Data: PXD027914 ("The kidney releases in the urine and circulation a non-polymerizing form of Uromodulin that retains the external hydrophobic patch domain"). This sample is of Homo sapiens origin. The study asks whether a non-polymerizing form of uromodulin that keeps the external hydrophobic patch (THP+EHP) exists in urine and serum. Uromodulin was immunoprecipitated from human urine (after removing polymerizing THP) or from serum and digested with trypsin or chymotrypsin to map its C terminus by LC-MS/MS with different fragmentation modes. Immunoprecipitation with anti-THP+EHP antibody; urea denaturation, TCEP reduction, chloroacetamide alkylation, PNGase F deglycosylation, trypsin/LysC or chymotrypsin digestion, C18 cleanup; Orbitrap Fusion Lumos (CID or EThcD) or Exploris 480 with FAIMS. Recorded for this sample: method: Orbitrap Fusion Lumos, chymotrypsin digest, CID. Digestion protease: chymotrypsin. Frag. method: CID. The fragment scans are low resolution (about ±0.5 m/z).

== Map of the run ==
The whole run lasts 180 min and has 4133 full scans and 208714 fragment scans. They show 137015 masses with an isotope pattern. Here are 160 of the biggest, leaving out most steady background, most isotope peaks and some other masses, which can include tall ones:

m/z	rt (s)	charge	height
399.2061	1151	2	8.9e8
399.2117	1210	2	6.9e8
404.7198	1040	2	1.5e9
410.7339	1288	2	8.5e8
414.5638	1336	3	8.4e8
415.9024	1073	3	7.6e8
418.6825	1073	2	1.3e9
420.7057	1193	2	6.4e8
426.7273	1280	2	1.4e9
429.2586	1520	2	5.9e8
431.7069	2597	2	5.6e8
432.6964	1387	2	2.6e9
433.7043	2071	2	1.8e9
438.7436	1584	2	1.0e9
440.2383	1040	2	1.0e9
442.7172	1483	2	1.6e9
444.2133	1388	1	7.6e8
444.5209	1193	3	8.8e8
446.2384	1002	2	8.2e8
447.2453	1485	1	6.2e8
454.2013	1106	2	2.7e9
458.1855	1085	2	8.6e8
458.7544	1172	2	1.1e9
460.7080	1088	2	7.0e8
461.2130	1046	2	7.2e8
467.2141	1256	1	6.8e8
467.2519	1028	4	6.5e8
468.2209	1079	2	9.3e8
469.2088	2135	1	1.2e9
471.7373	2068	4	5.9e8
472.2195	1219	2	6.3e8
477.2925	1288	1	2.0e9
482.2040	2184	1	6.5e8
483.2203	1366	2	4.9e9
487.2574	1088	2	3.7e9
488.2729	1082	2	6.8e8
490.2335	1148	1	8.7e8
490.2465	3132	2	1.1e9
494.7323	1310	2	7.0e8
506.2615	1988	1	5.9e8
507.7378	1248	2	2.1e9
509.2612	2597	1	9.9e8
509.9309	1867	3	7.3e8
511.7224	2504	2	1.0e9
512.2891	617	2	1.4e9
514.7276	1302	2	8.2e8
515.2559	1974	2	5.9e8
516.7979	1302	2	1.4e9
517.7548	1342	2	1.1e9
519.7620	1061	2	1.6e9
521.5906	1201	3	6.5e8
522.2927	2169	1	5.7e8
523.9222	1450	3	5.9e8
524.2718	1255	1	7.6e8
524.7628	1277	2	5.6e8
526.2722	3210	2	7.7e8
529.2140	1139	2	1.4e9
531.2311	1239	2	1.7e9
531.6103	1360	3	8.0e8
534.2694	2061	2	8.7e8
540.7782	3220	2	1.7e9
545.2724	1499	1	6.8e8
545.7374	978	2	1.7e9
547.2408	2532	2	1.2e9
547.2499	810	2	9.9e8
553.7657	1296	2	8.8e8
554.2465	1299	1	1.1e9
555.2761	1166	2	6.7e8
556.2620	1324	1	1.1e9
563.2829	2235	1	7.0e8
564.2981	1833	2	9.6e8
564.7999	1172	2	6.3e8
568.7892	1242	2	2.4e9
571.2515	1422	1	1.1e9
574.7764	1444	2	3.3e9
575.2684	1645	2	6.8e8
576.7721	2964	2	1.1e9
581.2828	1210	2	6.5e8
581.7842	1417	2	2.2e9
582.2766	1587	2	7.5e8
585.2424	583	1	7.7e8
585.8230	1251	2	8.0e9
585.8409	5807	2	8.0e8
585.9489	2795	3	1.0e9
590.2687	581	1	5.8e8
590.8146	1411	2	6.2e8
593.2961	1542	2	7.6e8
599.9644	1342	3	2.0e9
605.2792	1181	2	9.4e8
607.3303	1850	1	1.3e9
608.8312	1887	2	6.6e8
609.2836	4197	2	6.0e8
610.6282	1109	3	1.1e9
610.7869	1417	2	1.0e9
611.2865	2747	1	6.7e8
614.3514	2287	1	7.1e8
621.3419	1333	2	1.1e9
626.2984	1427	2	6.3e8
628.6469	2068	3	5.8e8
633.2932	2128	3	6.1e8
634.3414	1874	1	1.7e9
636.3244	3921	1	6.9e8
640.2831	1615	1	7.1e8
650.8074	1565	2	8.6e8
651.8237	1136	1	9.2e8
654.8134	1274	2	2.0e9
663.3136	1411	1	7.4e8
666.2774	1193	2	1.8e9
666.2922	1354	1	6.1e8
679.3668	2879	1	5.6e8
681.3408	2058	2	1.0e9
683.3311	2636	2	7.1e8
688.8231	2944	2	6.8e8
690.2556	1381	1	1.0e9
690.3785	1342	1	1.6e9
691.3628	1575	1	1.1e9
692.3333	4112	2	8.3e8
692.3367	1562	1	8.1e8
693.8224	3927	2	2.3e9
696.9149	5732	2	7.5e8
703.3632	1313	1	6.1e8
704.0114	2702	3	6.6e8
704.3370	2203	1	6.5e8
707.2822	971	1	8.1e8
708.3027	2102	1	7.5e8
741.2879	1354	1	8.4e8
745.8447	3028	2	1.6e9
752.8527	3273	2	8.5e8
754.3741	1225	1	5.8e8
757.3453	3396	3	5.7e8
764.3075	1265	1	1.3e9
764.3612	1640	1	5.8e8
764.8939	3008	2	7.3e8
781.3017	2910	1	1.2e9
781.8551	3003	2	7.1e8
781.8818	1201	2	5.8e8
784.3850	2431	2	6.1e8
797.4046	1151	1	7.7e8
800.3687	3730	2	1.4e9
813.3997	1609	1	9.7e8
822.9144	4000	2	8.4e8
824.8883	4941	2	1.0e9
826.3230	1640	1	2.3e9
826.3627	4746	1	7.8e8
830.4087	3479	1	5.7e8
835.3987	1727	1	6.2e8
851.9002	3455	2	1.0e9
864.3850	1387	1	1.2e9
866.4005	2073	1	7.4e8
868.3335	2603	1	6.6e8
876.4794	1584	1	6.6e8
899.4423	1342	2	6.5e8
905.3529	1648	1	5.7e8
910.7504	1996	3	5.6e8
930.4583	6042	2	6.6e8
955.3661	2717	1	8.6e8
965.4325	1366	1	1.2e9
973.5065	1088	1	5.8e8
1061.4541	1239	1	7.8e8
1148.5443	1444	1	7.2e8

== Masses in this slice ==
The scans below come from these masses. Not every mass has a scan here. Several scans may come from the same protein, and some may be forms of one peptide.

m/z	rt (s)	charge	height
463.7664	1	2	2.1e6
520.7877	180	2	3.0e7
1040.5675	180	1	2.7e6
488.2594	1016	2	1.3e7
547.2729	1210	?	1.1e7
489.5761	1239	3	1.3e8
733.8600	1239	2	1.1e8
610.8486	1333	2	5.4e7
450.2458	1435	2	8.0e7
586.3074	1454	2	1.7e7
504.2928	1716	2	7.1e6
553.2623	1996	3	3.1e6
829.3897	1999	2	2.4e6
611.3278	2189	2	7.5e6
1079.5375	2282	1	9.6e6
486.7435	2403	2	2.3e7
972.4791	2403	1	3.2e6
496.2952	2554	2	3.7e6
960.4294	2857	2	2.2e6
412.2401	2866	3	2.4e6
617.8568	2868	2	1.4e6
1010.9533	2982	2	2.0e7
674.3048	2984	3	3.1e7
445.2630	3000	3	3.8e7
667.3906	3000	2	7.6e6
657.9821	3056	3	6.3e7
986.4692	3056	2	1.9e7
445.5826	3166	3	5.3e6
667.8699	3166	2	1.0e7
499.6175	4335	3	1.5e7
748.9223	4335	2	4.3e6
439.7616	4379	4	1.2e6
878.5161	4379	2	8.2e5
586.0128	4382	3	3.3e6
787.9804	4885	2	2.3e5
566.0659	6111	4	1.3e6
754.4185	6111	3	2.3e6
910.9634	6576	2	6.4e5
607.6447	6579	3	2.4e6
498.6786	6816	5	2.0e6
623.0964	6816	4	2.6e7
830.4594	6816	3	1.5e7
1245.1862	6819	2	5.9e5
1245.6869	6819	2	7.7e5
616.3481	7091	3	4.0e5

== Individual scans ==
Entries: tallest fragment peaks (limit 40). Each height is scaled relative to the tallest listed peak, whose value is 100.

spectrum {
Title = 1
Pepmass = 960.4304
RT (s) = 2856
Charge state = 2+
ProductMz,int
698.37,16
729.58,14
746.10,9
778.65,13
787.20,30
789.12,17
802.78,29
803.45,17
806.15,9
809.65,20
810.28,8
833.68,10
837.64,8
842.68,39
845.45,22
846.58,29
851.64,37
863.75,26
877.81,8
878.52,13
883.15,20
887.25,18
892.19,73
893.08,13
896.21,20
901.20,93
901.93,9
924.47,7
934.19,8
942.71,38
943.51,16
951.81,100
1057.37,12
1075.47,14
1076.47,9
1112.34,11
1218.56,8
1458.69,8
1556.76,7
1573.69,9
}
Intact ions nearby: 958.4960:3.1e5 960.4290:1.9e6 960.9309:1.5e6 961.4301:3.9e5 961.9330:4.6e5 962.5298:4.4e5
Marked peaks: [(698.37, "y6"), (803.45, "a7"), (845.45, "y7"), (846.58, "y14^2"), (851.64, "b14^2"), (896.21, "y15^2"), (901.20, "b15^2"), (951.81, "p-H2O^2"), (1057.37, "b9-H2O"), (1075.47, "b9"), (1076.47, "b9 13C"), (1218.56, "y10"), (1458.69, "b12"), (1556.76, "b13-NH3"), (1573.69, "b13")]
Suggested sequence: EVKDTEEEDFHVDQVT
Certainty: almost certain
Lower-ranked matches: none in contention

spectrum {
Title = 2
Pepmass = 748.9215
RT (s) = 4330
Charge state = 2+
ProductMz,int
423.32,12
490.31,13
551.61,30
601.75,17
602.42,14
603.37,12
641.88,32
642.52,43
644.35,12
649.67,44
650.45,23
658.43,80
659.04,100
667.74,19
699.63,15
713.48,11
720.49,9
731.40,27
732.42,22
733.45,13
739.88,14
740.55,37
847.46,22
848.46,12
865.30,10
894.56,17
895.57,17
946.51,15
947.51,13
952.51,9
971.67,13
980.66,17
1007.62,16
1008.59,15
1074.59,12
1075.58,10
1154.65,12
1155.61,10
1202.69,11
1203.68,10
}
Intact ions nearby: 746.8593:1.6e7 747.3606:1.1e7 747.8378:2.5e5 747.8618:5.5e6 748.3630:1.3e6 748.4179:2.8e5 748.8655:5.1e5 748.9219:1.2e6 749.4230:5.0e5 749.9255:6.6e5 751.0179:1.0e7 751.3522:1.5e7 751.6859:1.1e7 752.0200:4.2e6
Marked peaks: [(423.32, "y3"), (490.31, "b4"), (603.37, "b5"), (641.88, "y10^2"), (650.45, "y5"), (658.43, "b11^2"), (699.63, "y11^2"), (739.88, "p-H2O^2"), (847.46, "b7"), (848.46, "b7 13C"), (894.56, "y7"), (946.51, "b8"), (1007.62, "y8"), (1074.59, "b9"), (1075.58, "b9 13C"), (1154.65, "y9"), (1155.61, "y9 13C"), (1202.69, "b10"), (1203.68, "b10 13C")]
Suggested sequence: VDKFLEDVKKLY
Certainty: almost certain
Lower-ranked matches: none in contention

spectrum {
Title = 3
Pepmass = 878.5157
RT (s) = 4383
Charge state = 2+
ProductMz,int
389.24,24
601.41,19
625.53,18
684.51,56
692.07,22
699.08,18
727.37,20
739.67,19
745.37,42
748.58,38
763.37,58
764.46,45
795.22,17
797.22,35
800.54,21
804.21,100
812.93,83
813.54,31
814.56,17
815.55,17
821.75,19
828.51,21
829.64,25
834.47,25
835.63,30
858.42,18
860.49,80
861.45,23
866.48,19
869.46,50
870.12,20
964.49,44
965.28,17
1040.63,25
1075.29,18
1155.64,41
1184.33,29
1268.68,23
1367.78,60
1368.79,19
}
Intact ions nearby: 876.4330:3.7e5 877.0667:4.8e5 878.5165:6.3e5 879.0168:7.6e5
Marked peaks: [(389.24, "y3"), (601.41, "y5"), (684.51, "b13^2"), (748.58, "b14^2"), (812.93, "b15^2"), (828.51, "b8"), (869.46, "p-H2O^2"), (1040.63, "b10"), (1155.64, "b11"), (1268.68, "b12"), (1367.78, "b13"), (1368.79, "b13 13C")]
Suggested sequence: VEKGTQGKIVDLVKEL
Certainty: almost certain
Lower-ranked matches: none in contention

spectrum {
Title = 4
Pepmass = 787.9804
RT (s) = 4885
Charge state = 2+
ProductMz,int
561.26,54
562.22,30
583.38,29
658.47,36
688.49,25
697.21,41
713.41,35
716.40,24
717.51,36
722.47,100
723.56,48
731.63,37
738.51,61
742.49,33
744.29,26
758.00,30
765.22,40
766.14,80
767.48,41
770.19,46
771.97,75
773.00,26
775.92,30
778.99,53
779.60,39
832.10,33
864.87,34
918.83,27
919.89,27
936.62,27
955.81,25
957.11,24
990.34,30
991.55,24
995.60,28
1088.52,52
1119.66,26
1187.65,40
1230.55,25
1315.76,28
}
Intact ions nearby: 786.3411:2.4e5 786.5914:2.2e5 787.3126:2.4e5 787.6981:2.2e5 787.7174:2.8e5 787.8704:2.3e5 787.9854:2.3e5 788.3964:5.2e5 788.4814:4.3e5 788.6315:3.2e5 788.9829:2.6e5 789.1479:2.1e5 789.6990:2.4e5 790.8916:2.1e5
Marked peaks: [(731.63, "y6"), (778.99, "p-H2O^2"), (955.81, "b8-H2O"), (1088.52, "b9"), (1119.66, "y9"), (1187.65, "b10"), (1315.76, "b11")]
Suggested sequence: KLVDKFLEDVKKL
Certainty: almost certain
Lower-ranked matches: none in contention

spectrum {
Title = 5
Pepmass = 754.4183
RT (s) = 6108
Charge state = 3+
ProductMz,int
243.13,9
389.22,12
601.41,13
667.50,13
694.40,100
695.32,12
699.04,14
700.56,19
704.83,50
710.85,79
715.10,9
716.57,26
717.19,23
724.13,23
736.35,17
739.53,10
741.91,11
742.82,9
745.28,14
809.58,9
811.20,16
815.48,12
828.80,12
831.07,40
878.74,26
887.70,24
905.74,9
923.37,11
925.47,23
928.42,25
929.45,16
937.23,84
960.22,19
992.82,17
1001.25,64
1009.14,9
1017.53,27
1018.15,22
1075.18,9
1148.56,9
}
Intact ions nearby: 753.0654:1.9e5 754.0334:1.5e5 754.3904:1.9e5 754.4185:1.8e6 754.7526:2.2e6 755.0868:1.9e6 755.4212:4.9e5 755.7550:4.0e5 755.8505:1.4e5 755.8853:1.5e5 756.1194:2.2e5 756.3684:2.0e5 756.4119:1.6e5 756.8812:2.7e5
Compared with scan 3, the neutral mass is about 505.22 Da heavier. Recurring here: that scan's y3 and y5. Shifted by that mass, divided by the ion's charge: that scan's b13^2 to 937.23 (b17^2 here), b14^2 to 1001.25 (b18^2 here).
Marked peaks: [(243.13, "y2-H2O"), (389.22, "y3"), (601.41, "y5"), (667.50, "b12^2"), (700.56, "y13^2"), (710.85, "b19^3"), (715.10, "b13-H2O^2"), (716.57, "y6"), (724.13, "b13^2"), (815.48, "y7"), (828.80, "y15^2"), (831.07, "b15^2"), (878.74, "y16^2 or b16-H2O^2"), (887.70, "b16^2"), (937.23, "b17^2"), (960.22, "y17^2"), (1001.25, "b18^2"), (1017.53, "y18^2"), (1148.56, "b10")]
Suggested sequence: INDYVEKGTQGKIVDLVKEL
Certainty: almost certain
Lower-ranked matches: none in contention

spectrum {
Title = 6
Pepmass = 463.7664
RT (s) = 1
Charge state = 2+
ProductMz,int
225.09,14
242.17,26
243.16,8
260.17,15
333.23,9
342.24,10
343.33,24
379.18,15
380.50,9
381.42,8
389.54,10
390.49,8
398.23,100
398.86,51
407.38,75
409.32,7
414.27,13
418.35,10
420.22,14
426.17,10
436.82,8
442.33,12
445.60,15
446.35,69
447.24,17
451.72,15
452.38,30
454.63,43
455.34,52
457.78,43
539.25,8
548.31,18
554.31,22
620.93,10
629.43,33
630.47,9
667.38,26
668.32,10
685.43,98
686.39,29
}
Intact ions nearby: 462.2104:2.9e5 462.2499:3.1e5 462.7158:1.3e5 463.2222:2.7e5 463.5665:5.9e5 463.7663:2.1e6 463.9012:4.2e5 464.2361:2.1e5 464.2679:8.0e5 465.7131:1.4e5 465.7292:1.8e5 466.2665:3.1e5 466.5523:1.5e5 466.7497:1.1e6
Marked peaks: [(225.09, "b2-NH3"), (242.17, "b2"), (260.17, "y2"), (343.33, "y5^2"), (379.18, "b3"), (398.23, "b6^2"), (407.38, "y6^2"), (454.63, "p-H2O^2"), (539.25, "b4"), (548.31, "y4"), (667.38, "b5"), (685.43, "y5"), (686.39, "y5 13C")]
Suggested sequence: IQHC(+57.02)KKL
Certainty: almost certain
Lower-ranked matches: none in contention

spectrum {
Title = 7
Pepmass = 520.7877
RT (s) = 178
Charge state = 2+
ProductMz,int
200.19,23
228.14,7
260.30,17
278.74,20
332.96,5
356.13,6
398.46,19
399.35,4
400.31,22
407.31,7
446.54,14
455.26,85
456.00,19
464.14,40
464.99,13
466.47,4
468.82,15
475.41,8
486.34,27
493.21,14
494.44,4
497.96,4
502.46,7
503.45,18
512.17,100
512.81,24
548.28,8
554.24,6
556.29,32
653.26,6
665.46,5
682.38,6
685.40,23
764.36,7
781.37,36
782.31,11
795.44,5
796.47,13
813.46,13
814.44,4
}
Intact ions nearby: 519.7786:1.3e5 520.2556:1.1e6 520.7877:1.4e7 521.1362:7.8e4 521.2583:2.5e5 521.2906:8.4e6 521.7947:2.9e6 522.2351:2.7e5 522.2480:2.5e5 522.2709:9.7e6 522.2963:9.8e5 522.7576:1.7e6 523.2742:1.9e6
Compared with scan 6, the neutral mass is about 114.04 Da heavier. The peaks in common include scan 6's y2, y4, y5 and y6^2. Moved by the same mass, divided by the ion's charge: scan 6's b2 to 356.13 (b3 here), b3 to 493.21 (b4 here), b4 to 653.26 (b5 here), b5 to 781.37 (b6 here), b6^2 to 455.26 (b7^2 here).
Marked peaks: [(200.19, "a2"), (228.14, "b2"), (260.30, "y2"), (356.13, "b3"), (407.31, "y6^2"), (455.26, "b7^2"), (464.14, "y7^2"), (493.21, "b4"), (512.17, "p-H2O^2"), (548.28, "y4"), (653.26, "b5"), (685.40, "y5"), (764.36, "b6-NH3"), (781.37, "b6"), (782.31, "b6 13C"), (795.44, "y6-H2O"), (796.47, "y6-NH3"), (813.46, "y6"), (814.44, "y6 13C")]
Suggested sequence: NIQHC(+57.02)KKL
Certainty: almost certain
Lower-ranked matches: none in contention

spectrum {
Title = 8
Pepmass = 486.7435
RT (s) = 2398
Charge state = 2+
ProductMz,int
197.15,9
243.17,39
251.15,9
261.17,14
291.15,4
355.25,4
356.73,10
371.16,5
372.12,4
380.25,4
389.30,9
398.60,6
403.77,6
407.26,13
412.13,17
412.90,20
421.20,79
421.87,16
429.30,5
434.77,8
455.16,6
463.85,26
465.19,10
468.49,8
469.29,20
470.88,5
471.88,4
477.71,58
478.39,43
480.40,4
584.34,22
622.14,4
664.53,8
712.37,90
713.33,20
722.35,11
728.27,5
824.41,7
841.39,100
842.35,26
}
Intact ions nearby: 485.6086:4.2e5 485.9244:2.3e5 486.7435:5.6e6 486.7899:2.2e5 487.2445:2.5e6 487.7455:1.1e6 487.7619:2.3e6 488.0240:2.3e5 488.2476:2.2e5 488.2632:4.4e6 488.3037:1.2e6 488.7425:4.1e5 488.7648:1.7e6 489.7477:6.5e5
Marked peaks: [(243.17, "y2-H2O"), (251.15, "b2"), (261.17, "y2"), (356.73, "b6^2"), (371.16, "y3-H2O"), (380.25, "b3"), (389.30, "y3"), (421.20, "b7^2 or y7-H2O^2"), (477.71, "p-H2O^2"), (584.34, "b5"), (712.37, "b6"), (713.33, "b6 13C"), (722.35, "y6"), (824.41, "b7-NH3"), (841.39, "b7")]
Suggested sequence: IHEGFQEL
Certainty: almost certain
Lower-ranked matches: none in contention

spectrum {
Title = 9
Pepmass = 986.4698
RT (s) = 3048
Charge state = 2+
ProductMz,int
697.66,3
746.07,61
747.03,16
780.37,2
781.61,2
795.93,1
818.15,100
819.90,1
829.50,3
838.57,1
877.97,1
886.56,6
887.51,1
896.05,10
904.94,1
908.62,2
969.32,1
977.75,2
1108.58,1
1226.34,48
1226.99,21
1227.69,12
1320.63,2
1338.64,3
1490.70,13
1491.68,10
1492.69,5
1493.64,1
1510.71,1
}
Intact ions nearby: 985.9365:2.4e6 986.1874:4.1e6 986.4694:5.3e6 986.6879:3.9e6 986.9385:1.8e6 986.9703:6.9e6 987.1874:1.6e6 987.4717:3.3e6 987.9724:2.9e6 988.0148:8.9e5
Marked peaks: [(780.37, "y6"), (886.56, "y15^2"), (896.05, "b16^2"), (1338.64, "y11")]
Suggested sequence: TVNFGDTEEAKKQINDY
Certainty: highly likely
Lower-ranked matches: none in contention

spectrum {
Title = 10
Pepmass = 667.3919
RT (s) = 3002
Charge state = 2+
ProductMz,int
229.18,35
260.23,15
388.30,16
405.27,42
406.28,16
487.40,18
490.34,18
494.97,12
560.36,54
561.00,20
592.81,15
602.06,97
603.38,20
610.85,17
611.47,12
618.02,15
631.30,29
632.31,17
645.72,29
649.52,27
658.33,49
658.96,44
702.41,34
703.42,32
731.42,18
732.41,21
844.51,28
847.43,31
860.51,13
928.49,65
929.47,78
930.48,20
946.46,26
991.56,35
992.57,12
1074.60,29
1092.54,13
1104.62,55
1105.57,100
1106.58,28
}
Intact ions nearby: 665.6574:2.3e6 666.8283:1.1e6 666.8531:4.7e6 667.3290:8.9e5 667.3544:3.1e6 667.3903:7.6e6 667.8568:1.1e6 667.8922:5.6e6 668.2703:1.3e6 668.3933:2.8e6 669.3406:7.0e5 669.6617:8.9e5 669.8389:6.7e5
Compared with scan 2, this peptide measures about 163.06 Da lighter. Shared peaks include that scan's b4, b5, b7, b8 and b9. Moved by the same mass: that scan's y3 to 260.23 (y2 here), y5 to 487.40 (y4 here), y7 to 731.42 (y6 here), y8 to 844.51 (y7 here), y9 to 991.56 (y8 here).
Marked peaks: [(260.23, "y2"), (388.30, "y3"), (487.40, "y4"), (490.34, "b4"), (560.36, "y9^2"), (602.06, "b10^2"), (603.38, "b5"), (618.02, "y10^2"), (658.33, "p-H2O^2"), (731.42, "y6"), (732.41, "b6"), (844.51, "y7"), (847.43, "b7"), (928.49, "b8-H2O"), (929.47, "b8-NH3"), (930.48, "b8-NH3 13C"), (946.46, "b8"), (991.56, "y8"), (992.57, "y8 13C"), (1074.60, "b9")]
Suggested sequence: VDKFLEDVKKL
Certainty: almost certain
Lower-ranked matches: none in contention

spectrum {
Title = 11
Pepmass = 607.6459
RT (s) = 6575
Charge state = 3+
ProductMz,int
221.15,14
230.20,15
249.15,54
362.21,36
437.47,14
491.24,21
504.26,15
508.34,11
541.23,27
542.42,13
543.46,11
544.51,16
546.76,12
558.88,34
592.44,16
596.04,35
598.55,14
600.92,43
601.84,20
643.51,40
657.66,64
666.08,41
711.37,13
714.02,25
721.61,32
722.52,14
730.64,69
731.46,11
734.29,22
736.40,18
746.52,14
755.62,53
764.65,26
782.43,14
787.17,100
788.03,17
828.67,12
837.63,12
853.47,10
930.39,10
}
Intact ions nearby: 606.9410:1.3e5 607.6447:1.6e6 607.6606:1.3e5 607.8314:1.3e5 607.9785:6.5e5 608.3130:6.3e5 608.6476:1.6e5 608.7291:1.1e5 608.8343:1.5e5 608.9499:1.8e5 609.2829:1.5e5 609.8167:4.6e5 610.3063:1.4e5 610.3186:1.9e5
Marked peaks: [(221.15, "a2"), (249.15, "b2"), (362.21, "b3"), (437.47, "y7^2"), (491.24, "b4"), (508.34, "y4"), (544.51, "y9^2"), (600.92, "b10^2"), (657.66, "b11^2"), (666.08, "y11^2"), (714.02, "b12^2"), (730.64, "y12^2"), (734.29, "b6"), (736.40, "y6"), (755.62, "b13-H2O^2"), (764.65, "b13^2"), (787.17, "y13^2"), (828.67, "b14^2")]
Suggested sequence: (-17.03)-QHLENELTHDIITKF
Certainty: almost certain
Lower-ranked matches: none in contention

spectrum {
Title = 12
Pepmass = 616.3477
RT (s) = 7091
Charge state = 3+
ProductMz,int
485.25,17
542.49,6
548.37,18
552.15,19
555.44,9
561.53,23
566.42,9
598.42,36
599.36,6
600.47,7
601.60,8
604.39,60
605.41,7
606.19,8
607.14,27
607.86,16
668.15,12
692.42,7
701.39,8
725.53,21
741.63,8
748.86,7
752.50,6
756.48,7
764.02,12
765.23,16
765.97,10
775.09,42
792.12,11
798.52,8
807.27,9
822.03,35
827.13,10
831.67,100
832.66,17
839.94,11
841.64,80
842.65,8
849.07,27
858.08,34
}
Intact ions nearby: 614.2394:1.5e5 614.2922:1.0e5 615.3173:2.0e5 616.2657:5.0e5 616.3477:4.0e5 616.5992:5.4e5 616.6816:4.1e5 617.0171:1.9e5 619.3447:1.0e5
Marked peaks: [(548.37, "b10^2"), (606.19, "b11^2"), (668.15, "y11^2"), (725.53, "b7 or y12^2"), (741.63, "b13^2"), (752.50, "y6"), (775.09, "y13^2"), (792.12, "b14^2"), (831.67, "y14^2"), (841.64, "b15^2")]
Suggested sequence: GKIVDLVKELDRDTVF
Certainty: almost certain
Lower-ranked matches: none in contention

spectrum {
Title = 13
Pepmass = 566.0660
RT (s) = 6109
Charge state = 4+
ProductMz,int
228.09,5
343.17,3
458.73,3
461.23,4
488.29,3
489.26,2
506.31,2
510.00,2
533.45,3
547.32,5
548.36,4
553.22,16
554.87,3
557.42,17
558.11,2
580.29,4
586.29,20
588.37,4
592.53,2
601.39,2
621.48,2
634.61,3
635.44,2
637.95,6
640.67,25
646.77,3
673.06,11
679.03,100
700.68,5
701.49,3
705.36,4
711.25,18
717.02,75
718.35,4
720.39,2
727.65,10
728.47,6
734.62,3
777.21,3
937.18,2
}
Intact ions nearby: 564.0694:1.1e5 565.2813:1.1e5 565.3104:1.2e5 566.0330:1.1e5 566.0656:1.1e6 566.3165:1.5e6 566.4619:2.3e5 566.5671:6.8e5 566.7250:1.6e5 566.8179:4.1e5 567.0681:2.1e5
The same neutral mass as scan 5, in a different charge state and at about the same time. Shared peaks include scan 5's b17^2, y5 and y13^2.
Marked peaks: [(228.09, "b2"), (343.17, "b3"), (506.31, "b4"), (553.22, "y15^3"), (557.42, "y10^2"), (586.29, "y16^3 or b16-H2O^3"), (588.37, "b5-NH3"), (601.39, "y5"), (621.48, "y11^2"), (640.67, "y17^3"), (673.06, "y18-H2O^3 or y18-NH3^3"), (679.03, "y18^3"), (700.68, "y13^2"), (717.02, "y19^3"), (937.18, "b17^2")]
Suggested sequence: INDYVEKGTQGKIVDLVKEL
Certainty: almost certain
Lower-ranked matches: none in contention

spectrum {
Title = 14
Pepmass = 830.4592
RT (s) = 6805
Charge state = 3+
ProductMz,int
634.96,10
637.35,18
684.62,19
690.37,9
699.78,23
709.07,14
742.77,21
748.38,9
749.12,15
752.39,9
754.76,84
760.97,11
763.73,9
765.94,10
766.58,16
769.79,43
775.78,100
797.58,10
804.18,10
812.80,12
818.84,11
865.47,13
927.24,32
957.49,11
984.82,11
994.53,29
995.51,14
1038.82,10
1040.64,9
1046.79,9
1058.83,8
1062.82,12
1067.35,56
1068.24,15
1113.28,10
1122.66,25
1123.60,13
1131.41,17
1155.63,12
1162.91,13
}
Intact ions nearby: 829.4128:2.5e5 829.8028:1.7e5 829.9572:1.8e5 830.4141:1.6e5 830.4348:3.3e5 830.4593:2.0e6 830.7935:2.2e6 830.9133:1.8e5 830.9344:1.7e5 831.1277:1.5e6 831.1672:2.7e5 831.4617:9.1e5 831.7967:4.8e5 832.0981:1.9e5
Compared with scan 12, this peptide measures about 642.33 Da heavier. The peaks in common include that scan's y6. Shifted by that mass, divided by the ion's charge: scan 12's b11^2 to 927.24 (b17^2 here), b13^2 to 1062.82 (b19^2 here), b14^2 to 1113.28 (b20^2 here), b15^2 to 1162.91 (b21^2 here).
Marked peaks: [(634.96, "b12^2"), (637.35, "y5"), (684.62, "b13^2"), (748.38, "b14^2"), (752.39, "y6"), (754.76, "y20^3"), (775.78, "b21^3"), (865.47, "y7"), (927.24, "b17^2"), (994.53, "y8"), (995.51, "y8 13C"), (1038.82, "y18^2"), (1040.64, "b10"), (1062.82, "b19^2"), (1067.35, "y19^2"), (1113.28, "b20^2"), (1122.66, "y9"), (1123.60, "y9 13C"), (1131.41, "y20^2"), (1155.63, "b11"), (1162.91, "b21^2")]
Suggested sequence: VEKGTQGKIVDLVKELDRDTVF
Certainty: almost certain
Lower-ranked matches: none in contention

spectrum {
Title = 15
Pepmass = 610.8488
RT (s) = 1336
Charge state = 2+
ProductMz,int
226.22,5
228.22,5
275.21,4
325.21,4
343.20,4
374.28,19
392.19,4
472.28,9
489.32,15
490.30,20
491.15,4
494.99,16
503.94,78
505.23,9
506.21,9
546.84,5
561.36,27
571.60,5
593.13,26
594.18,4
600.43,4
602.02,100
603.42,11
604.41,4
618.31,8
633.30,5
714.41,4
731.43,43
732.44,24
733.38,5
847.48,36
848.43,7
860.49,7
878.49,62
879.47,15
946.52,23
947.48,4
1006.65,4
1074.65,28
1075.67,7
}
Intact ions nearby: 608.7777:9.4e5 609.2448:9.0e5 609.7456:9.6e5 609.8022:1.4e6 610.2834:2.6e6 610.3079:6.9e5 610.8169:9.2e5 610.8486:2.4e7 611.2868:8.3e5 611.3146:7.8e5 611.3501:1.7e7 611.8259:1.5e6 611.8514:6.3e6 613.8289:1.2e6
Against scan 10, this peptide measures about 113.09 Da lighter. Recurring here: that scan's b4, b5, b6, b7, b8 and b9. Moved by the same mass: scan 10's y3 to 275.21 (y2 here), y4 to 374.28 (y3 here), y6 to 618.31 (y5 here), y7 to 731.43 (y6 here), y8 to 878.49 (y7 here).
Marked peaks: [(275.21, "y2"), (325.21, "b3-H2O"), (343.20, "b3"), (374.28, "y3"), (472.28, "b4-H2O or y4-NH3"), (489.32, "y4"), (490.30, "b4"), (491.15, "b4 13C"), (494.99, "y8-H2O^2"), (503.94, "y8^2"), (561.36, "y9^2"), (600.43, "y5-H2O"), (602.02, "p-H2O^2"), (603.42, "b5"), (604.41, "b5 13C"), (618.31, "y5"), (731.43, "y6"), (732.44, "b6"), (733.38, "b6 13C"), (847.48, "b7"), (848.43, "b7 13C"), (860.49, "y7-H2O"), (878.49, "y7"), (879.47, "y7 13C"), (946.52, "b8"), (947.48, "b8 13C"), (1006.65, "y8"), (1074.65, "b9"), (1075.67, "b9 13C")]
Suggested sequence: VDKFLEDVKK
Certainty: almost certain
Lower-ranked matches: none in contention

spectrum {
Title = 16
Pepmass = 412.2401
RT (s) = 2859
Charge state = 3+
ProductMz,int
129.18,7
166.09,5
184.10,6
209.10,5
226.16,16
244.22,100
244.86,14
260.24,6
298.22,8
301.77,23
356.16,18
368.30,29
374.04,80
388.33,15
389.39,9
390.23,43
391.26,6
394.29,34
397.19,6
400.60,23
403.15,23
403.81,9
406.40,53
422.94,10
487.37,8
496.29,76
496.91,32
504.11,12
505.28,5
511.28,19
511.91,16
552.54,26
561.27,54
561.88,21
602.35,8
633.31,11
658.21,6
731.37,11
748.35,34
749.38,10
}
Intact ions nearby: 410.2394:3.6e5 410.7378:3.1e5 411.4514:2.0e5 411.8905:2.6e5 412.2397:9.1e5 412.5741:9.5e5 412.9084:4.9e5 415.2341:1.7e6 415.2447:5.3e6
Relative to scan 10, this peptide measures about 99.07 Da lighter. The peaks in common include that scan's y2, y3, y4 and y6. Shifted by that mass, divided by the ion's charge: scan 10's b6 to 633.31 (b5 here), b7 to 748.35 (b6 here), b10^2 to 552.54 (b9^2 here).
Marked peaks: [(226.16, "b2-H2O"), (244.22, "b2 or y4^2"), (260.24, "y2"), (301.77, "y5^2"), (374.04, "y9^3"), (388.33, "y3"), (406.40, "p-H2O^3"), (422.94, "y7^2"), (487.37, "y4"), (496.29, "y8^2"), (552.54, "b9^2"), (602.35, "y5"), (633.31, "b5"), (731.37, "y6"), (748.35, "b6"), (749.38, "b6 13C")]
Suggested sequence: DKFLEDVKKL
Certainty: almost certain
Lower-ranked matches: none in contention

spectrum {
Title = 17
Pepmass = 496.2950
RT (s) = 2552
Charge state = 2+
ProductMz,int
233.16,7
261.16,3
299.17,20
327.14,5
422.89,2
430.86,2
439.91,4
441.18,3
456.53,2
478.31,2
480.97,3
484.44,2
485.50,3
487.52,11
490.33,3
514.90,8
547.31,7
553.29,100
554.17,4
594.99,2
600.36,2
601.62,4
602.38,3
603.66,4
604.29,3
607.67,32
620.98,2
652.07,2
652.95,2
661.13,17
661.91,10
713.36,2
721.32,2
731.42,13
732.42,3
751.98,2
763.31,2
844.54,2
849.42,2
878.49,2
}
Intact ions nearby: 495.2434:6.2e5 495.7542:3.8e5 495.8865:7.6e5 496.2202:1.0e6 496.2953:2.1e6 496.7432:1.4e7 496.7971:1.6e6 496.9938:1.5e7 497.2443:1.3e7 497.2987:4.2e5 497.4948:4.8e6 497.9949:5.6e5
Compared with scan 10, the neutral mass is about 342.19 Da lighter. Shared peaks include that scan's y6. Moved by the same mass: that scan's b5 to 261.16 (b2 here), b8 to 604.29 (b5 here), b9 to 732.42 (b6 here).
Marked peaks: [(233.16, "a2"), (261.16, "b2"), (422.89, "y7^2"), (487.52, "p-H2O^2"), (604.29, "b5"), (731.42, "y6"), (732.42, "b6")]
Suggested sequence: FLEDVKKL
Certainty: highly likely
Lower-ranked matches: none in contention

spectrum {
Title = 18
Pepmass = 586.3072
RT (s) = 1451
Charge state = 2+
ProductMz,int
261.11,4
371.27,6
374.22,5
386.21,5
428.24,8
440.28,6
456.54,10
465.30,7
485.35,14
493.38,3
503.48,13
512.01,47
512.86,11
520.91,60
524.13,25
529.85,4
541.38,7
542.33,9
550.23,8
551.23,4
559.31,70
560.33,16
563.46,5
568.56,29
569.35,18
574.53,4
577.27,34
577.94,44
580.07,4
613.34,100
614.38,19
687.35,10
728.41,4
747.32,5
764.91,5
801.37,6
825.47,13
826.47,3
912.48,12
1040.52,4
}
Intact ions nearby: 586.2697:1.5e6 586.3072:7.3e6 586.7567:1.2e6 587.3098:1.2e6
Marked peaks: [(371.27, "b3"), (485.35, "b4"), (520.91, "b9^2"), (541.38, "y5-H2O"), (542.33, "y5-NH3"), (559.31, "y5"), (560.33, "y5 13C"), (577.27, "p-H2O^2"), (613.34, "b5"), (614.38, "b5 13C"), (687.35, "y6"), (801.37, "y7"), (825.47, "b7"), (826.47, "b7 13C"), (912.48, "b8"), (1040.52, "b9")]
Suggested sequence: RTLNQPDSQL
Certainty: almost certain
Lower-ranked matches: none in contention

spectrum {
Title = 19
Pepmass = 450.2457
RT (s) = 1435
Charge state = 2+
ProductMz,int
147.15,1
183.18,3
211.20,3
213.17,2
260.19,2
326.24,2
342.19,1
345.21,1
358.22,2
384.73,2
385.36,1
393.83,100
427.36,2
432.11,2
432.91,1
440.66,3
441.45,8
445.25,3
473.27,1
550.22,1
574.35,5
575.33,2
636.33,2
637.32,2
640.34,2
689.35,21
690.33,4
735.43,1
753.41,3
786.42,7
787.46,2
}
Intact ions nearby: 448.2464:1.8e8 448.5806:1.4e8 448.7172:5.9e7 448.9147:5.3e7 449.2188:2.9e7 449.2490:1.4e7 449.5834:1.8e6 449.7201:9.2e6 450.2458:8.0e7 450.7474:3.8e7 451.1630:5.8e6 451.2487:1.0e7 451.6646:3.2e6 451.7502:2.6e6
Marked peaks: [(183.18, "a2"), (211.20, "b2"), (260.19, "y2"), (326.24, "b3"), (393.83, "y7^2"), (441.45, "p-H2O^2"), (445.25, "y4"), (574.35, "y5"), (575.33, "y5 13C"), (640.34, "b6"), (689.35, "y6"), (690.33, "y6 13C"), (735.43, "b7-H2O"), (753.41, "b7"), (786.42, "y7"), (787.46, "y7 13C")]
Suggested sequence: LPDEGKLQ
Certainty: almost certain
Lower-ranked matches: none in contention

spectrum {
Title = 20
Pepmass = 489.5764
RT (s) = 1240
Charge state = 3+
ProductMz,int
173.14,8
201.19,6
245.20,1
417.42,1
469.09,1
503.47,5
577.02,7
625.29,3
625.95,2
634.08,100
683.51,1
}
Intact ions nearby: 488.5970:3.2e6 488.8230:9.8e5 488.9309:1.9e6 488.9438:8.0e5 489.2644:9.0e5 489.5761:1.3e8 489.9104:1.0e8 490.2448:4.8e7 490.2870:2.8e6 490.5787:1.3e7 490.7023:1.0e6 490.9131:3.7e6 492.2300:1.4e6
Marked peaks: [(173.14, "a2"), (201.19, "b2"), (503.47, "y9^2"), (577.02, "y10^2"), (634.08, "y11^2")]
Suggested sequence: TVNFGDTEEAKKQ
Certainty: highly likely
Lower-ranked matches: none in contention

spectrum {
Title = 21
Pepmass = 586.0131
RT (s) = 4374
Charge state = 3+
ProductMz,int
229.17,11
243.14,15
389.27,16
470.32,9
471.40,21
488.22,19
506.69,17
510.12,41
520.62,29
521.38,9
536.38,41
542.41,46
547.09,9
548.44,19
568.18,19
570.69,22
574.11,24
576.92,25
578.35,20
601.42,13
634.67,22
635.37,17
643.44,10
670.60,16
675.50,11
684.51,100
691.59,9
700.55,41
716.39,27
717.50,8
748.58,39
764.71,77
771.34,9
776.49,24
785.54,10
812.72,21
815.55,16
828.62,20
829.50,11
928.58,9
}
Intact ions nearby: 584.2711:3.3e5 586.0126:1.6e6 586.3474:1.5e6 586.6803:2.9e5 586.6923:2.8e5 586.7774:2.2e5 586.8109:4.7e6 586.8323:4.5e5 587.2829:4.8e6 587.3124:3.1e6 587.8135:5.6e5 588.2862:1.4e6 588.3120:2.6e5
The same neutral mass as scan 3, in a different charge state and at about the same time. Shared peaks include scan 3's b8, b13^2, b14^2, y3 and y5.
Marked peaks: [(229.17, "b2"), (243.14, "y2-H2O"), (389.27, "y3"), (470.32, "y4-H2O"), (471.40, "b9^2 or y4-NH3"), (488.22, "y4"), (510.12, "y14^3"), (542.41, "b15^3"), (578.35, "b11^2"), (601.42, "y5"), (643.44, "b6"), (675.50, "b13-H2O^2"), (684.51, "b13^2"), (700.55, "y13^2"), (716.39, "y6"), (717.50, "y6 13C"), (748.58, "b14^2"), (764.71, "y14^2"), (815.55, "y7"), (828.62, "b8"), (829.50, "b8 13C"), (928.58, "y8")]
Suggested sequence: VEKGTQGKIVDLVKEL
Certainty: almost certain
Lower-ranked matches: none in contention

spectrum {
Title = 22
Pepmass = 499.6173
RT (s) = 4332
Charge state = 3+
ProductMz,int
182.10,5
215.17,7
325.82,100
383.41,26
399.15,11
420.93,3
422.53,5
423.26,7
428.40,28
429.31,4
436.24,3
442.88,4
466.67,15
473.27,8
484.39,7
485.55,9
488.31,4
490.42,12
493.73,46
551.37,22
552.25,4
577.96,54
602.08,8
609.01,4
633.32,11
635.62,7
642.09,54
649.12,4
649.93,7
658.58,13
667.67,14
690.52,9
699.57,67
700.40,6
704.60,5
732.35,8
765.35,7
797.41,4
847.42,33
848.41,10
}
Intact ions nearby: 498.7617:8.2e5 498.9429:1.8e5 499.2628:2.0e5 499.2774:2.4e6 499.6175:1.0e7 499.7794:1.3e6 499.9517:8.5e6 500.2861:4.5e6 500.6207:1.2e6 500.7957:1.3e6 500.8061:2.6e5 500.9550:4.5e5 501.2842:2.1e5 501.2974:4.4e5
Same neutral mass as scan 2, in a different charge state and at about the same time. The peaks in common include that scan's b4, b7, b11^2, y3, y10^2 and y11^2.
Marked peaks: [(182.10, "y1"), (215.17, "b2"), (325.82, "y5^2"), (383.41, "y6^2"), (423.26, "y3"), (428.40, "y10^3"), (466.67, "y11^3"), (473.27, "b4-NH3"), (490.42, "b4"), (493.73, "p-H2O^3"), (551.37, "y4"), (552.25, "y4 13C"), (577.96, "y9^2"), (602.08, "b10^2"), (642.09, "y10^2"), (658.58, "b11^2"), (690.52, "y11-H2O^2"), (699.57, "y11^2"), (732.35, "b6"), (765.35, "y6"), (847.42, "b7"), (848.41, "b7 13C")]
Suggested sequence: VDKFLEDVKKLY
Certainty: almost certain
Lower-ranked matches: none in contention

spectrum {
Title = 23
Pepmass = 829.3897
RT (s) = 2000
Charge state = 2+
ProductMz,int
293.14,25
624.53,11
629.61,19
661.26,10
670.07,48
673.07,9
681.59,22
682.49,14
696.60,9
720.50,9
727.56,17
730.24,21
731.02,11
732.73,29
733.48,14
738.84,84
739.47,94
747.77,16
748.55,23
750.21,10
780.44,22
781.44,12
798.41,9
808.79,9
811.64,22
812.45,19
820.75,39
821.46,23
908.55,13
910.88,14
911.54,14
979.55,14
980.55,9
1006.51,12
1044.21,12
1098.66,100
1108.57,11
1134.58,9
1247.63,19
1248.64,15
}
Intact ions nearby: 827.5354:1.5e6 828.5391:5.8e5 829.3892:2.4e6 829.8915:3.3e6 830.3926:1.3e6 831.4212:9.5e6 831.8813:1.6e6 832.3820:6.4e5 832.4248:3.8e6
Marked peaks: [(624.53, "b11^2"), (661.26, "b6-H2O"), (670.07, "y11^2"), (681.59, "b12^2"), (727.56, "y12^2"), (738.84, "b13^2"), (750.21, "b7"), (780.44, "y6"), (781.44, "y6 13C"), (820.75, "p-H2O^2"), (908.55, "y7"), (979.55, "y8"), (980.55, "y8 13C"), (1006.51, "b9"), (1108.57, "y9"), (1134.58, "b10"), (1247.63, "b11"), (1248.64, "b11 13C")]
Suggested sequence: FGDTEEAKKQINDY
Certainty: almost certain
Lower-ranked matches: none in contention

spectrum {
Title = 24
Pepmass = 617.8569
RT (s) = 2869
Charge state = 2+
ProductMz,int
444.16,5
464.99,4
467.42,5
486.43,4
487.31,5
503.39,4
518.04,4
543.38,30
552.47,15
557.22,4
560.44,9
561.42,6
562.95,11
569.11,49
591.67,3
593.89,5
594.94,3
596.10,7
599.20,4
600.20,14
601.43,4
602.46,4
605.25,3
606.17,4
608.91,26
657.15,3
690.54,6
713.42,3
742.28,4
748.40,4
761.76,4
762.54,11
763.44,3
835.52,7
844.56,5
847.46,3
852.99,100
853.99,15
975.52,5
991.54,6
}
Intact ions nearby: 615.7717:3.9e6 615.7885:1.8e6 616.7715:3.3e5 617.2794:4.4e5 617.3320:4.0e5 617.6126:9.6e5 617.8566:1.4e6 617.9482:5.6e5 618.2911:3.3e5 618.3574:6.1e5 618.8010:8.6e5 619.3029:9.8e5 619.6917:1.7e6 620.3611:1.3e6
Compared with scan 10, the neutral mass is about 99.07 Da lighter. Recurring here: scan 10's y7, y8 and y9^2. Shifted by that mass, divided by the ion's charge: scan 10's b7 to 748.40 (b6 here), b8 to 847.46 (b7 here), b9 to 975.52 (b8 here), b10^2 to 552.47 (b9^2 here).
Marked peaks: [(543.38, "b9-H2O^2"), (552.47, "b9^2"), (560.44, "y9^2"), (608.91, "p-H2O^2"), (713.42, "y6-H2O"), (748.40, "b6"), (844.56, "y7"), (847.46, "b7"), (975.52, "b8"), (991.54, "y8")]
Suggested sequence: DKFLEDVKKL
Certainty: almost certain
Lower-ranked matches: none in contention

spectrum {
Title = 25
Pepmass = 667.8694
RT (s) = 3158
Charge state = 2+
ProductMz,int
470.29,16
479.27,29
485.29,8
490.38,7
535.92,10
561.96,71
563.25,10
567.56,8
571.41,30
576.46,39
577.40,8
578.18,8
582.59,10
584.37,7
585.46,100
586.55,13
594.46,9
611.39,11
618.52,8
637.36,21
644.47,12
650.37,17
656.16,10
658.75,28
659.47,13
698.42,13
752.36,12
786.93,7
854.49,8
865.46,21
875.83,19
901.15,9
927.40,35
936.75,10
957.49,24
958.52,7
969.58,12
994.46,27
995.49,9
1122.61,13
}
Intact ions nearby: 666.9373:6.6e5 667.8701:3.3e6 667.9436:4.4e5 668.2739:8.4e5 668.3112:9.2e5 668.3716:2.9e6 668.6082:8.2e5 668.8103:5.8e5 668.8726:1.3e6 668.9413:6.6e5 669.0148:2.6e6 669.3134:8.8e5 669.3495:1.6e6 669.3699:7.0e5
Compared with scan 12, the neutral mass is about 512.30 Da lighter. Shared peaks include scan 12's y6. Moved by the same mass, divided by the ion's charge: scan 12's b13^2 to 485.29 (b8^2 here), b14^2 to 535.92 (b9^2 here), b15^2 to 585.46 (b10^2 here).
Marked peaks: [(470.29, "b4"), (485.29, "b8^2"), (535.92, "b9^2"), (561.96, "y9^2"), (576.46, "b10-H2O^2"), (585.46, "b10^2"), (611.39, "y10^2"), (637.36, "y5"), (658.75, "p-H2O^2"), (698.42, "b6"), (752.36, "y6"), (854.49, "b7"), (865.46, "y7"), (969.58, "b8"), (994.46, "y8"), (995.49, "y8 13C"), (1122.61, "y9")]
Suggested sequence: LVKELDRDTVF
Certainty: almost certain
Lower-ranked matches: none in contention

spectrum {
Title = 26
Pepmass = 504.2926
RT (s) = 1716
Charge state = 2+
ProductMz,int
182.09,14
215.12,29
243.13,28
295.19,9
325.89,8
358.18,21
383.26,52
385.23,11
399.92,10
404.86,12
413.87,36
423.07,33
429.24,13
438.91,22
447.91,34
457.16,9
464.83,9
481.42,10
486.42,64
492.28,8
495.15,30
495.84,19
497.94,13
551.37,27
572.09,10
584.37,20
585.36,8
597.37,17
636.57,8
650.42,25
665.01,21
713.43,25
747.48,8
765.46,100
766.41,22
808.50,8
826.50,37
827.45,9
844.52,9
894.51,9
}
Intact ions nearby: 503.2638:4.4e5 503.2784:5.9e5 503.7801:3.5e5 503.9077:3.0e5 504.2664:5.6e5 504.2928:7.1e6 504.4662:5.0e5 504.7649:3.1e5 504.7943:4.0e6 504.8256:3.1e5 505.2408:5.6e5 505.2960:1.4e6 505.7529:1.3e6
Relative to scan 2, this peptide measures about 489.26 Da lighter. Recurring here: that scan's y3, y5 and y7. Moved by the same mass, divided by the ion's charge: scan 2's b7 to 358.18 (b3 here), b8 to 457.16 (b4 here), b9 to 585.36 (b5 here), b10 to 713.43 (b6 here), b11^2 to 413.87 (b7^2 here).
Marked peaks: [(182.09, "y1"), (215.12, "a2"), (243.13, "b2"), (295.19, "y2"), (325.89, "y5^2"), (358.18, "b3"), (383.26, "y6^2"), (413.87, "b7^2"), (423.07, "y3"), (429.24, "a4"), (447.91, "y7^2"), (457.16, "b4"), (495.15, "p-H2O^2"), (551.37, "y4"), (585.36, "b5"), (650.42, "y5"), (713.43, "b6"), (747.48, "y6-H2O"), (765.46, "y6"), (766.41, "y6 13C"), (808.50, "b7-H2O"), (826.50, "b7"), (827.45, "b7 13C"), (894.51, "y7")]
Suggested sequence: LEDVKKLY
Certainty: almost certain
Lower-ranked matches: none in contention

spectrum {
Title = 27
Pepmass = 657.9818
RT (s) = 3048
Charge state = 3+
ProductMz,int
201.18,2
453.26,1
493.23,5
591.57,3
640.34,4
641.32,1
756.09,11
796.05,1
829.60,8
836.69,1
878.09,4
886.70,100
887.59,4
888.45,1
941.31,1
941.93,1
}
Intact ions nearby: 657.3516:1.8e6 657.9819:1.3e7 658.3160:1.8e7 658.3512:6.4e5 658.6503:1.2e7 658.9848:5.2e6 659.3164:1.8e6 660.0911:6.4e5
Against scan 20, the neutral mass is about 505.22 Da heavier. The peaks in common include scan 20's b2. Moved by the same mass, divided by the ion's charge: that scan's y9^2 to 756.09 (y13^2 here), y11^2 to 886.70 (y15^2 here).
Marked peaks: [(201.18, "b2"), (591.57, "y15^3"), (756.09, "y13^2"), (829.60, "y14^2 or b15-H2O^2"), (886.70, "y15^2")]
Suggested sequence: TVNFGDTEEAKKQINDY
Certainty: about even
Lower-ranked matches: none in contention

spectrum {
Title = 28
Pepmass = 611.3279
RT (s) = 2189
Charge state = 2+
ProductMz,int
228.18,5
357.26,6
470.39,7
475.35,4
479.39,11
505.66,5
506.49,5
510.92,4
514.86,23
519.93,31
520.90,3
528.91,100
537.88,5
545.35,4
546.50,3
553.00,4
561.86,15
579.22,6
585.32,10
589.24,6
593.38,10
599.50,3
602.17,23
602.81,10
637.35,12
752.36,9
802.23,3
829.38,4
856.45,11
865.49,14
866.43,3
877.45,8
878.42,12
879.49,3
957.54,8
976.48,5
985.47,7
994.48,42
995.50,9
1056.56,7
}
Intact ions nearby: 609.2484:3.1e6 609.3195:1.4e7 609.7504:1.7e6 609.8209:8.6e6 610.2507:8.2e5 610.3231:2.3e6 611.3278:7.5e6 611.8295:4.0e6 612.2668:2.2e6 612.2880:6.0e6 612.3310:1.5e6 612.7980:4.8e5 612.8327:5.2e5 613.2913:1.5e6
Against scan 25, this peptide measures about 113.08 Da lighter. Recurring here: that scan's y5, y6, y7, y8 and y9^2. Shifted by that mass, divided by the ion's charge: that scan's b4 to 357.26 (b3 here), b6 to 585.32 (b5 here), b8 to 856.45 (b7 here), b9^2 to 479.39 (b8^2 here), b10^2 to 528.91 (b9^2 here).
Marked peaks: [(228.18, "b2"), (357.26, "b3"), (470.39, "b4"), (479.39, "b8^2"), (519.93, "b9-H2O^2"), (528.91, "b9^2"), (561.86, "y9^2"), (585.32, "b5"), (602.17, "p-H2O^2"), (637.35, "y5"), (752.36, "y6"), (856.45, "b7"), (865.49, "y7"), (866.43, "y7 13C"), (957.54, "b8"), (976.48, "y8-H2O"), (994.48, "y8"), (995.50, "y8 13C"), (1056.56, "b9")]
Suggested sequence: VKELDRDTVF
Certainty: almost certain
Lower-ranked matches: none in contention

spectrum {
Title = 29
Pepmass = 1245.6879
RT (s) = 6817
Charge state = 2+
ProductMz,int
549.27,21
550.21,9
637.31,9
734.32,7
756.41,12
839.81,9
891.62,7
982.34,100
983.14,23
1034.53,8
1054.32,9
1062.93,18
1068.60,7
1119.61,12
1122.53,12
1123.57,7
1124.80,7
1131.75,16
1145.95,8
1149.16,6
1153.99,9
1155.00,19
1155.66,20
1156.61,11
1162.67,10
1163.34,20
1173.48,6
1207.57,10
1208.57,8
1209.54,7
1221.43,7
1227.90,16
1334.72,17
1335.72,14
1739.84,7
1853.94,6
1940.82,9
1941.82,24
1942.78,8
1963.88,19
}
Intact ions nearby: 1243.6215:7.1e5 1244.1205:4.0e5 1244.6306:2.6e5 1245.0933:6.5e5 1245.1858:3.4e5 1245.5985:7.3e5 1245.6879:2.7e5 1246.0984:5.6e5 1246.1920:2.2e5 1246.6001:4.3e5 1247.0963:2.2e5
Marked peaks: [(637.31, "y5"), (734.32, "y6-H2O"), (1122.53, "y9"), (1123.57, "y9 13C"), (1155.66, "b11"), (1156.61, "b11 13C"), (1162.67, "b21^2"), (1221.43, "y10"), (1334.72, "y11"), (1335.72, "y11 13C")]
Suggested sequence: VEKGTQGKIVDLVKELDRDTVF as its M+1 isotope
Certainty: highly likely
Lower-ranked matches: none in contention

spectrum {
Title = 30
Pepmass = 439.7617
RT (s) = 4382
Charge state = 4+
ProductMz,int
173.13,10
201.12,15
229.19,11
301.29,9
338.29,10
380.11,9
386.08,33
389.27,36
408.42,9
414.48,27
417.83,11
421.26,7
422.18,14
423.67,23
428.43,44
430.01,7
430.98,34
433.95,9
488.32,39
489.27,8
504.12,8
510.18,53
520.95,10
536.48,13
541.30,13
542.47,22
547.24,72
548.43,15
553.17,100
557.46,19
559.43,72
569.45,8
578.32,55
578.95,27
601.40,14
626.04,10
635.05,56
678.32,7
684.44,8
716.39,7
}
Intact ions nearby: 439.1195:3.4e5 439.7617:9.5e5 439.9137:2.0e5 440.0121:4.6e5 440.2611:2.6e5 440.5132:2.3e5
Same neutral mass as scan 21, in a different charge state and at about the same time. Shared peaks include that scan's b2, b11^2, b13^2, y3, y4, y5, y6 and y14^3.
Marked peaks: [(201.12, "a2"), (229.19, "b2"), (301.29, "y5^2"), (386.08, "b11^3"), (389.27, "y3"), (408.42, "y7^2"), (488.32, "y4"), (489.27, "y4 13C"), (510.18, "y14^3"), (520.95, "b10^2"), (553.17, "y15^3"), (557.46, "y10^2"), (569.45, "b11-H2O^2"), (578.32, "b11^2"), (601.40, "y5"), (626.04, "b12-H2O^2"), (635.05, "b12^2"), (684.44, "b13^2"), (716.39, "y6")]
Suggested sequence: VEKGTQGKIVDLVKEL
Certainty: almost certain
Lower-ranked matches: none in contention

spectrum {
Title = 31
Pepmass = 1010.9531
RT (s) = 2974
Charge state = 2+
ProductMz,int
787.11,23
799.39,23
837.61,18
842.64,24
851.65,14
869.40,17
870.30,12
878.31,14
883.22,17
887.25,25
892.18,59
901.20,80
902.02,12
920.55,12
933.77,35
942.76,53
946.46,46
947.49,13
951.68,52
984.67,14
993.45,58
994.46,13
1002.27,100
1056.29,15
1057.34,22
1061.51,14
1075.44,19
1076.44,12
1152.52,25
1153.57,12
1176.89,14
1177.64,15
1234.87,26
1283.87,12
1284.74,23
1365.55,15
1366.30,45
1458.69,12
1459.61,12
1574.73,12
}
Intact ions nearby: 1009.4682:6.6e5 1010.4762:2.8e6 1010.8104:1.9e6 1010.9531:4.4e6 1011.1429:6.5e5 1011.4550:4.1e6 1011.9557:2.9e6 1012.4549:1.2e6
Relative to scan 1, this peptide measures about 101.05 Da heavier. Recurring here: that scan's b9, b12 and b15^2. Shifted by that mass: scan 1's y6 to 799.39 (y7 here), y7 to 946.46 (y8 here).
Marked peaks: [(799.39, "y7"), (901.20, "b15^2"), (946.46, "y8"), (947.49, "y8 13C"), (951.68, "b16^2"), (1002.27, "p-H2O^2"), (1057.34, "b9-H2O"), (1061.51, "y9"), (1075.44, "b9"), (1076.44, "b9 13C"), (1458.69, "b12"), (1459.61, "b12 13C")]
Suggested sequence: EVKDTEEEDFHVDQVTT
Certainty: almost certain
Lower-ranked matches: none in contention

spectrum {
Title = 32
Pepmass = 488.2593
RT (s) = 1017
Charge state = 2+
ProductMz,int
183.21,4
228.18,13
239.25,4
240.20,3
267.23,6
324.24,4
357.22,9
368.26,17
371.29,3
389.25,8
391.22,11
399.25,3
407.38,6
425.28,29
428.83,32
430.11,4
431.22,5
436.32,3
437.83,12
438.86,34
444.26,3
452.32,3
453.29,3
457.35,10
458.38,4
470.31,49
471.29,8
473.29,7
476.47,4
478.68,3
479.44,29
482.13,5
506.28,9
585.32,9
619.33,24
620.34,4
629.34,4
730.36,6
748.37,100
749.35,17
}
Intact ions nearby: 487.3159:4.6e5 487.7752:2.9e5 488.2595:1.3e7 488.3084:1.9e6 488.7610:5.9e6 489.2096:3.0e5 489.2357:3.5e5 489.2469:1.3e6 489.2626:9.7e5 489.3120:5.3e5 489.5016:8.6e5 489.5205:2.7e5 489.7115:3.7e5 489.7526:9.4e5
Relative to scan 28, this peptide measures about 246.14 Da lighter. Recurring here: that scan's b2, b3, b4 and b5. Moved by the same mass, divided by the ion's charge: scan 28's y5 to 391.22 (y3 here), y6 to 506.28 (y4 here), y7 to 619.33 (y5 here), y8 to 748.37 (y6 here), y9^2 to 438.86 (y7^2 here).
Marked peaks: [(228.18, "b2"), (357.22, "b3"), (391.22, "y3"), (428.83, "b7^2"), (438.86, "y7^2"), (452.32, "b4-H2O"), (470.31, "b4"), (471.29, "b4 13C"), (479.44, "p-H2O^2"), (506.28, "y4"), (585.32, "b5"), (619.33, "y5"), (620.34, "y5 13C"), (730.36, "y6-H2O"), (748.37, "y6"), (749.35, "y6 13C")]
Suggested sequence: VKELDRDT
Certainty: almost certain
Lower-ranked matches: none in contention

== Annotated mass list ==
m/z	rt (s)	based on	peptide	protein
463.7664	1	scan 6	IQHC(+57.02)KKL	SERPINA1
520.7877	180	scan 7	NIQHC(+57.02)KKL	SERPINA1
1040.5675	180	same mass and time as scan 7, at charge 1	NIQHC(+57.02)KKL	SERPINA1
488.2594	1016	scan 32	VKELDRDT	SERPINA1
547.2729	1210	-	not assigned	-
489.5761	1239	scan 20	TVNFGDTEEAKKQ	SERPINA1
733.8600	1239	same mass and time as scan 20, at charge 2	TVNFGDTEEAKKQ	SERPINA1
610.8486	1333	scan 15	VDKFLEDVKK	SERPINA1
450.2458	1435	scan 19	LPDEGKLQ	SERPINA1
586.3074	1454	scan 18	RTLNQPDSQL	SERPINA1
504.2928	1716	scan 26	LEDVKKLY	SERPINA1
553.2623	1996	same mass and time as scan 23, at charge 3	FGDTEEAKKQINDY	SERPINA1
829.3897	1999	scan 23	FGDTEEAKKQINDY	SERPINA1
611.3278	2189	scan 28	VKELDRDTVF	SERPINA1
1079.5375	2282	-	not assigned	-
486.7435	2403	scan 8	IHEGFQEL	SERPINA1
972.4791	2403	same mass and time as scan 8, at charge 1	IHEGFQEL	SERPINA1
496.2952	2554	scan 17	FLEDVKKL	SERPINA1
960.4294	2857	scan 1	EVKDTEEEDFHVDQVT	SERPINA1
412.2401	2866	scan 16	DKFLEDVKKL	SERPINA1
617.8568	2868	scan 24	DKFLEDVKKL	SERPINA1
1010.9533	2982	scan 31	EVKDTEEEDFHVDQVTT	SERPINA1
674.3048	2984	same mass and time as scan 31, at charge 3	EVKDTEEEDFHVDQVTT	SERPINA1
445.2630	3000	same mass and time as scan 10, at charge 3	VDKFLEDVKKL	SERPINA1
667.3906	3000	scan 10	VDKFLEDVKKL	SERPINA1
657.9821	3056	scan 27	TVNFGDTEEAKKQINDY (uncertain)	SERPINA1, if the peptide is right
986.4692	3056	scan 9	TVNFGDTEEAKKQINDY	SERPINA1
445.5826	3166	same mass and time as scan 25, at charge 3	LVKELDRDTVF	SERPINA1
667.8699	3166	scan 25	LVKELDRDTVF	SERPINA1
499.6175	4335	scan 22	VDKFLEDVKKLY	SERPINA1
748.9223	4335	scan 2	VDKFLEDVKKLY	SERPINA1
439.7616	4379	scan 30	VEKGTQGKIVDLVKEL	SERPINA1
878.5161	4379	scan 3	VEKGTQGKIVDLVKEL	SERPINA1
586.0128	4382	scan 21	VEKGTQGKIVDLVKEL	SERPINA1
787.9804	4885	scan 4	KLVDKFLEDVKKL	SERPINA1
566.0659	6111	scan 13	INDYVEKGTQGKIVDLVKEL	SERPINA1
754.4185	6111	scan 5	INDYVEKGTQGKIVDLVKEL	SERPINA1
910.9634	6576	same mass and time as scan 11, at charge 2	(-17.03)-QHLENELTHDIITKF	SERPINA1
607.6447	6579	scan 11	(-17.03)-QHLENELTHDIITKF	SERPINA1
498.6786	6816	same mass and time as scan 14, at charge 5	VEKGTQGKIVDLVKELDRDTVF	SERPINA1
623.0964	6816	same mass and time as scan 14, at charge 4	VEKGTQGKIVDLVKELDRDTVF	SERPINA1
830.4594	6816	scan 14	VEKGTQGKIVDLVKELDRDTVF	SERPINA1
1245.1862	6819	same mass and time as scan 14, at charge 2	VEKGTQGKIVDLVKELDRDTVF	SERPINA1
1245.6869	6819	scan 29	VEKGTQGKIVDLVKELDRDTVF as its M+1 isotope	SERPINA1
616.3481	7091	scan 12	GKIVDLVKELDRDTVF	SERPINA1

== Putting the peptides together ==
- Scans 1, 2, 3, 4, 5, 6, 7, 8, 9, 10, 11, 12, 13, 14, 15, 16, 17, 18, 19, 20, 21, 22, 23, 24, 25, 26, 28, 29, 30, 31 and 32: 25 peptides of Alpha-1-antitrypsin (SERPINA1, P01009). These scans cover residues 116-123, 125-134, 149-162, 168-206, 223-239, 252-259 and 278-299 of its 418 residues. Scan 27 may belong here too.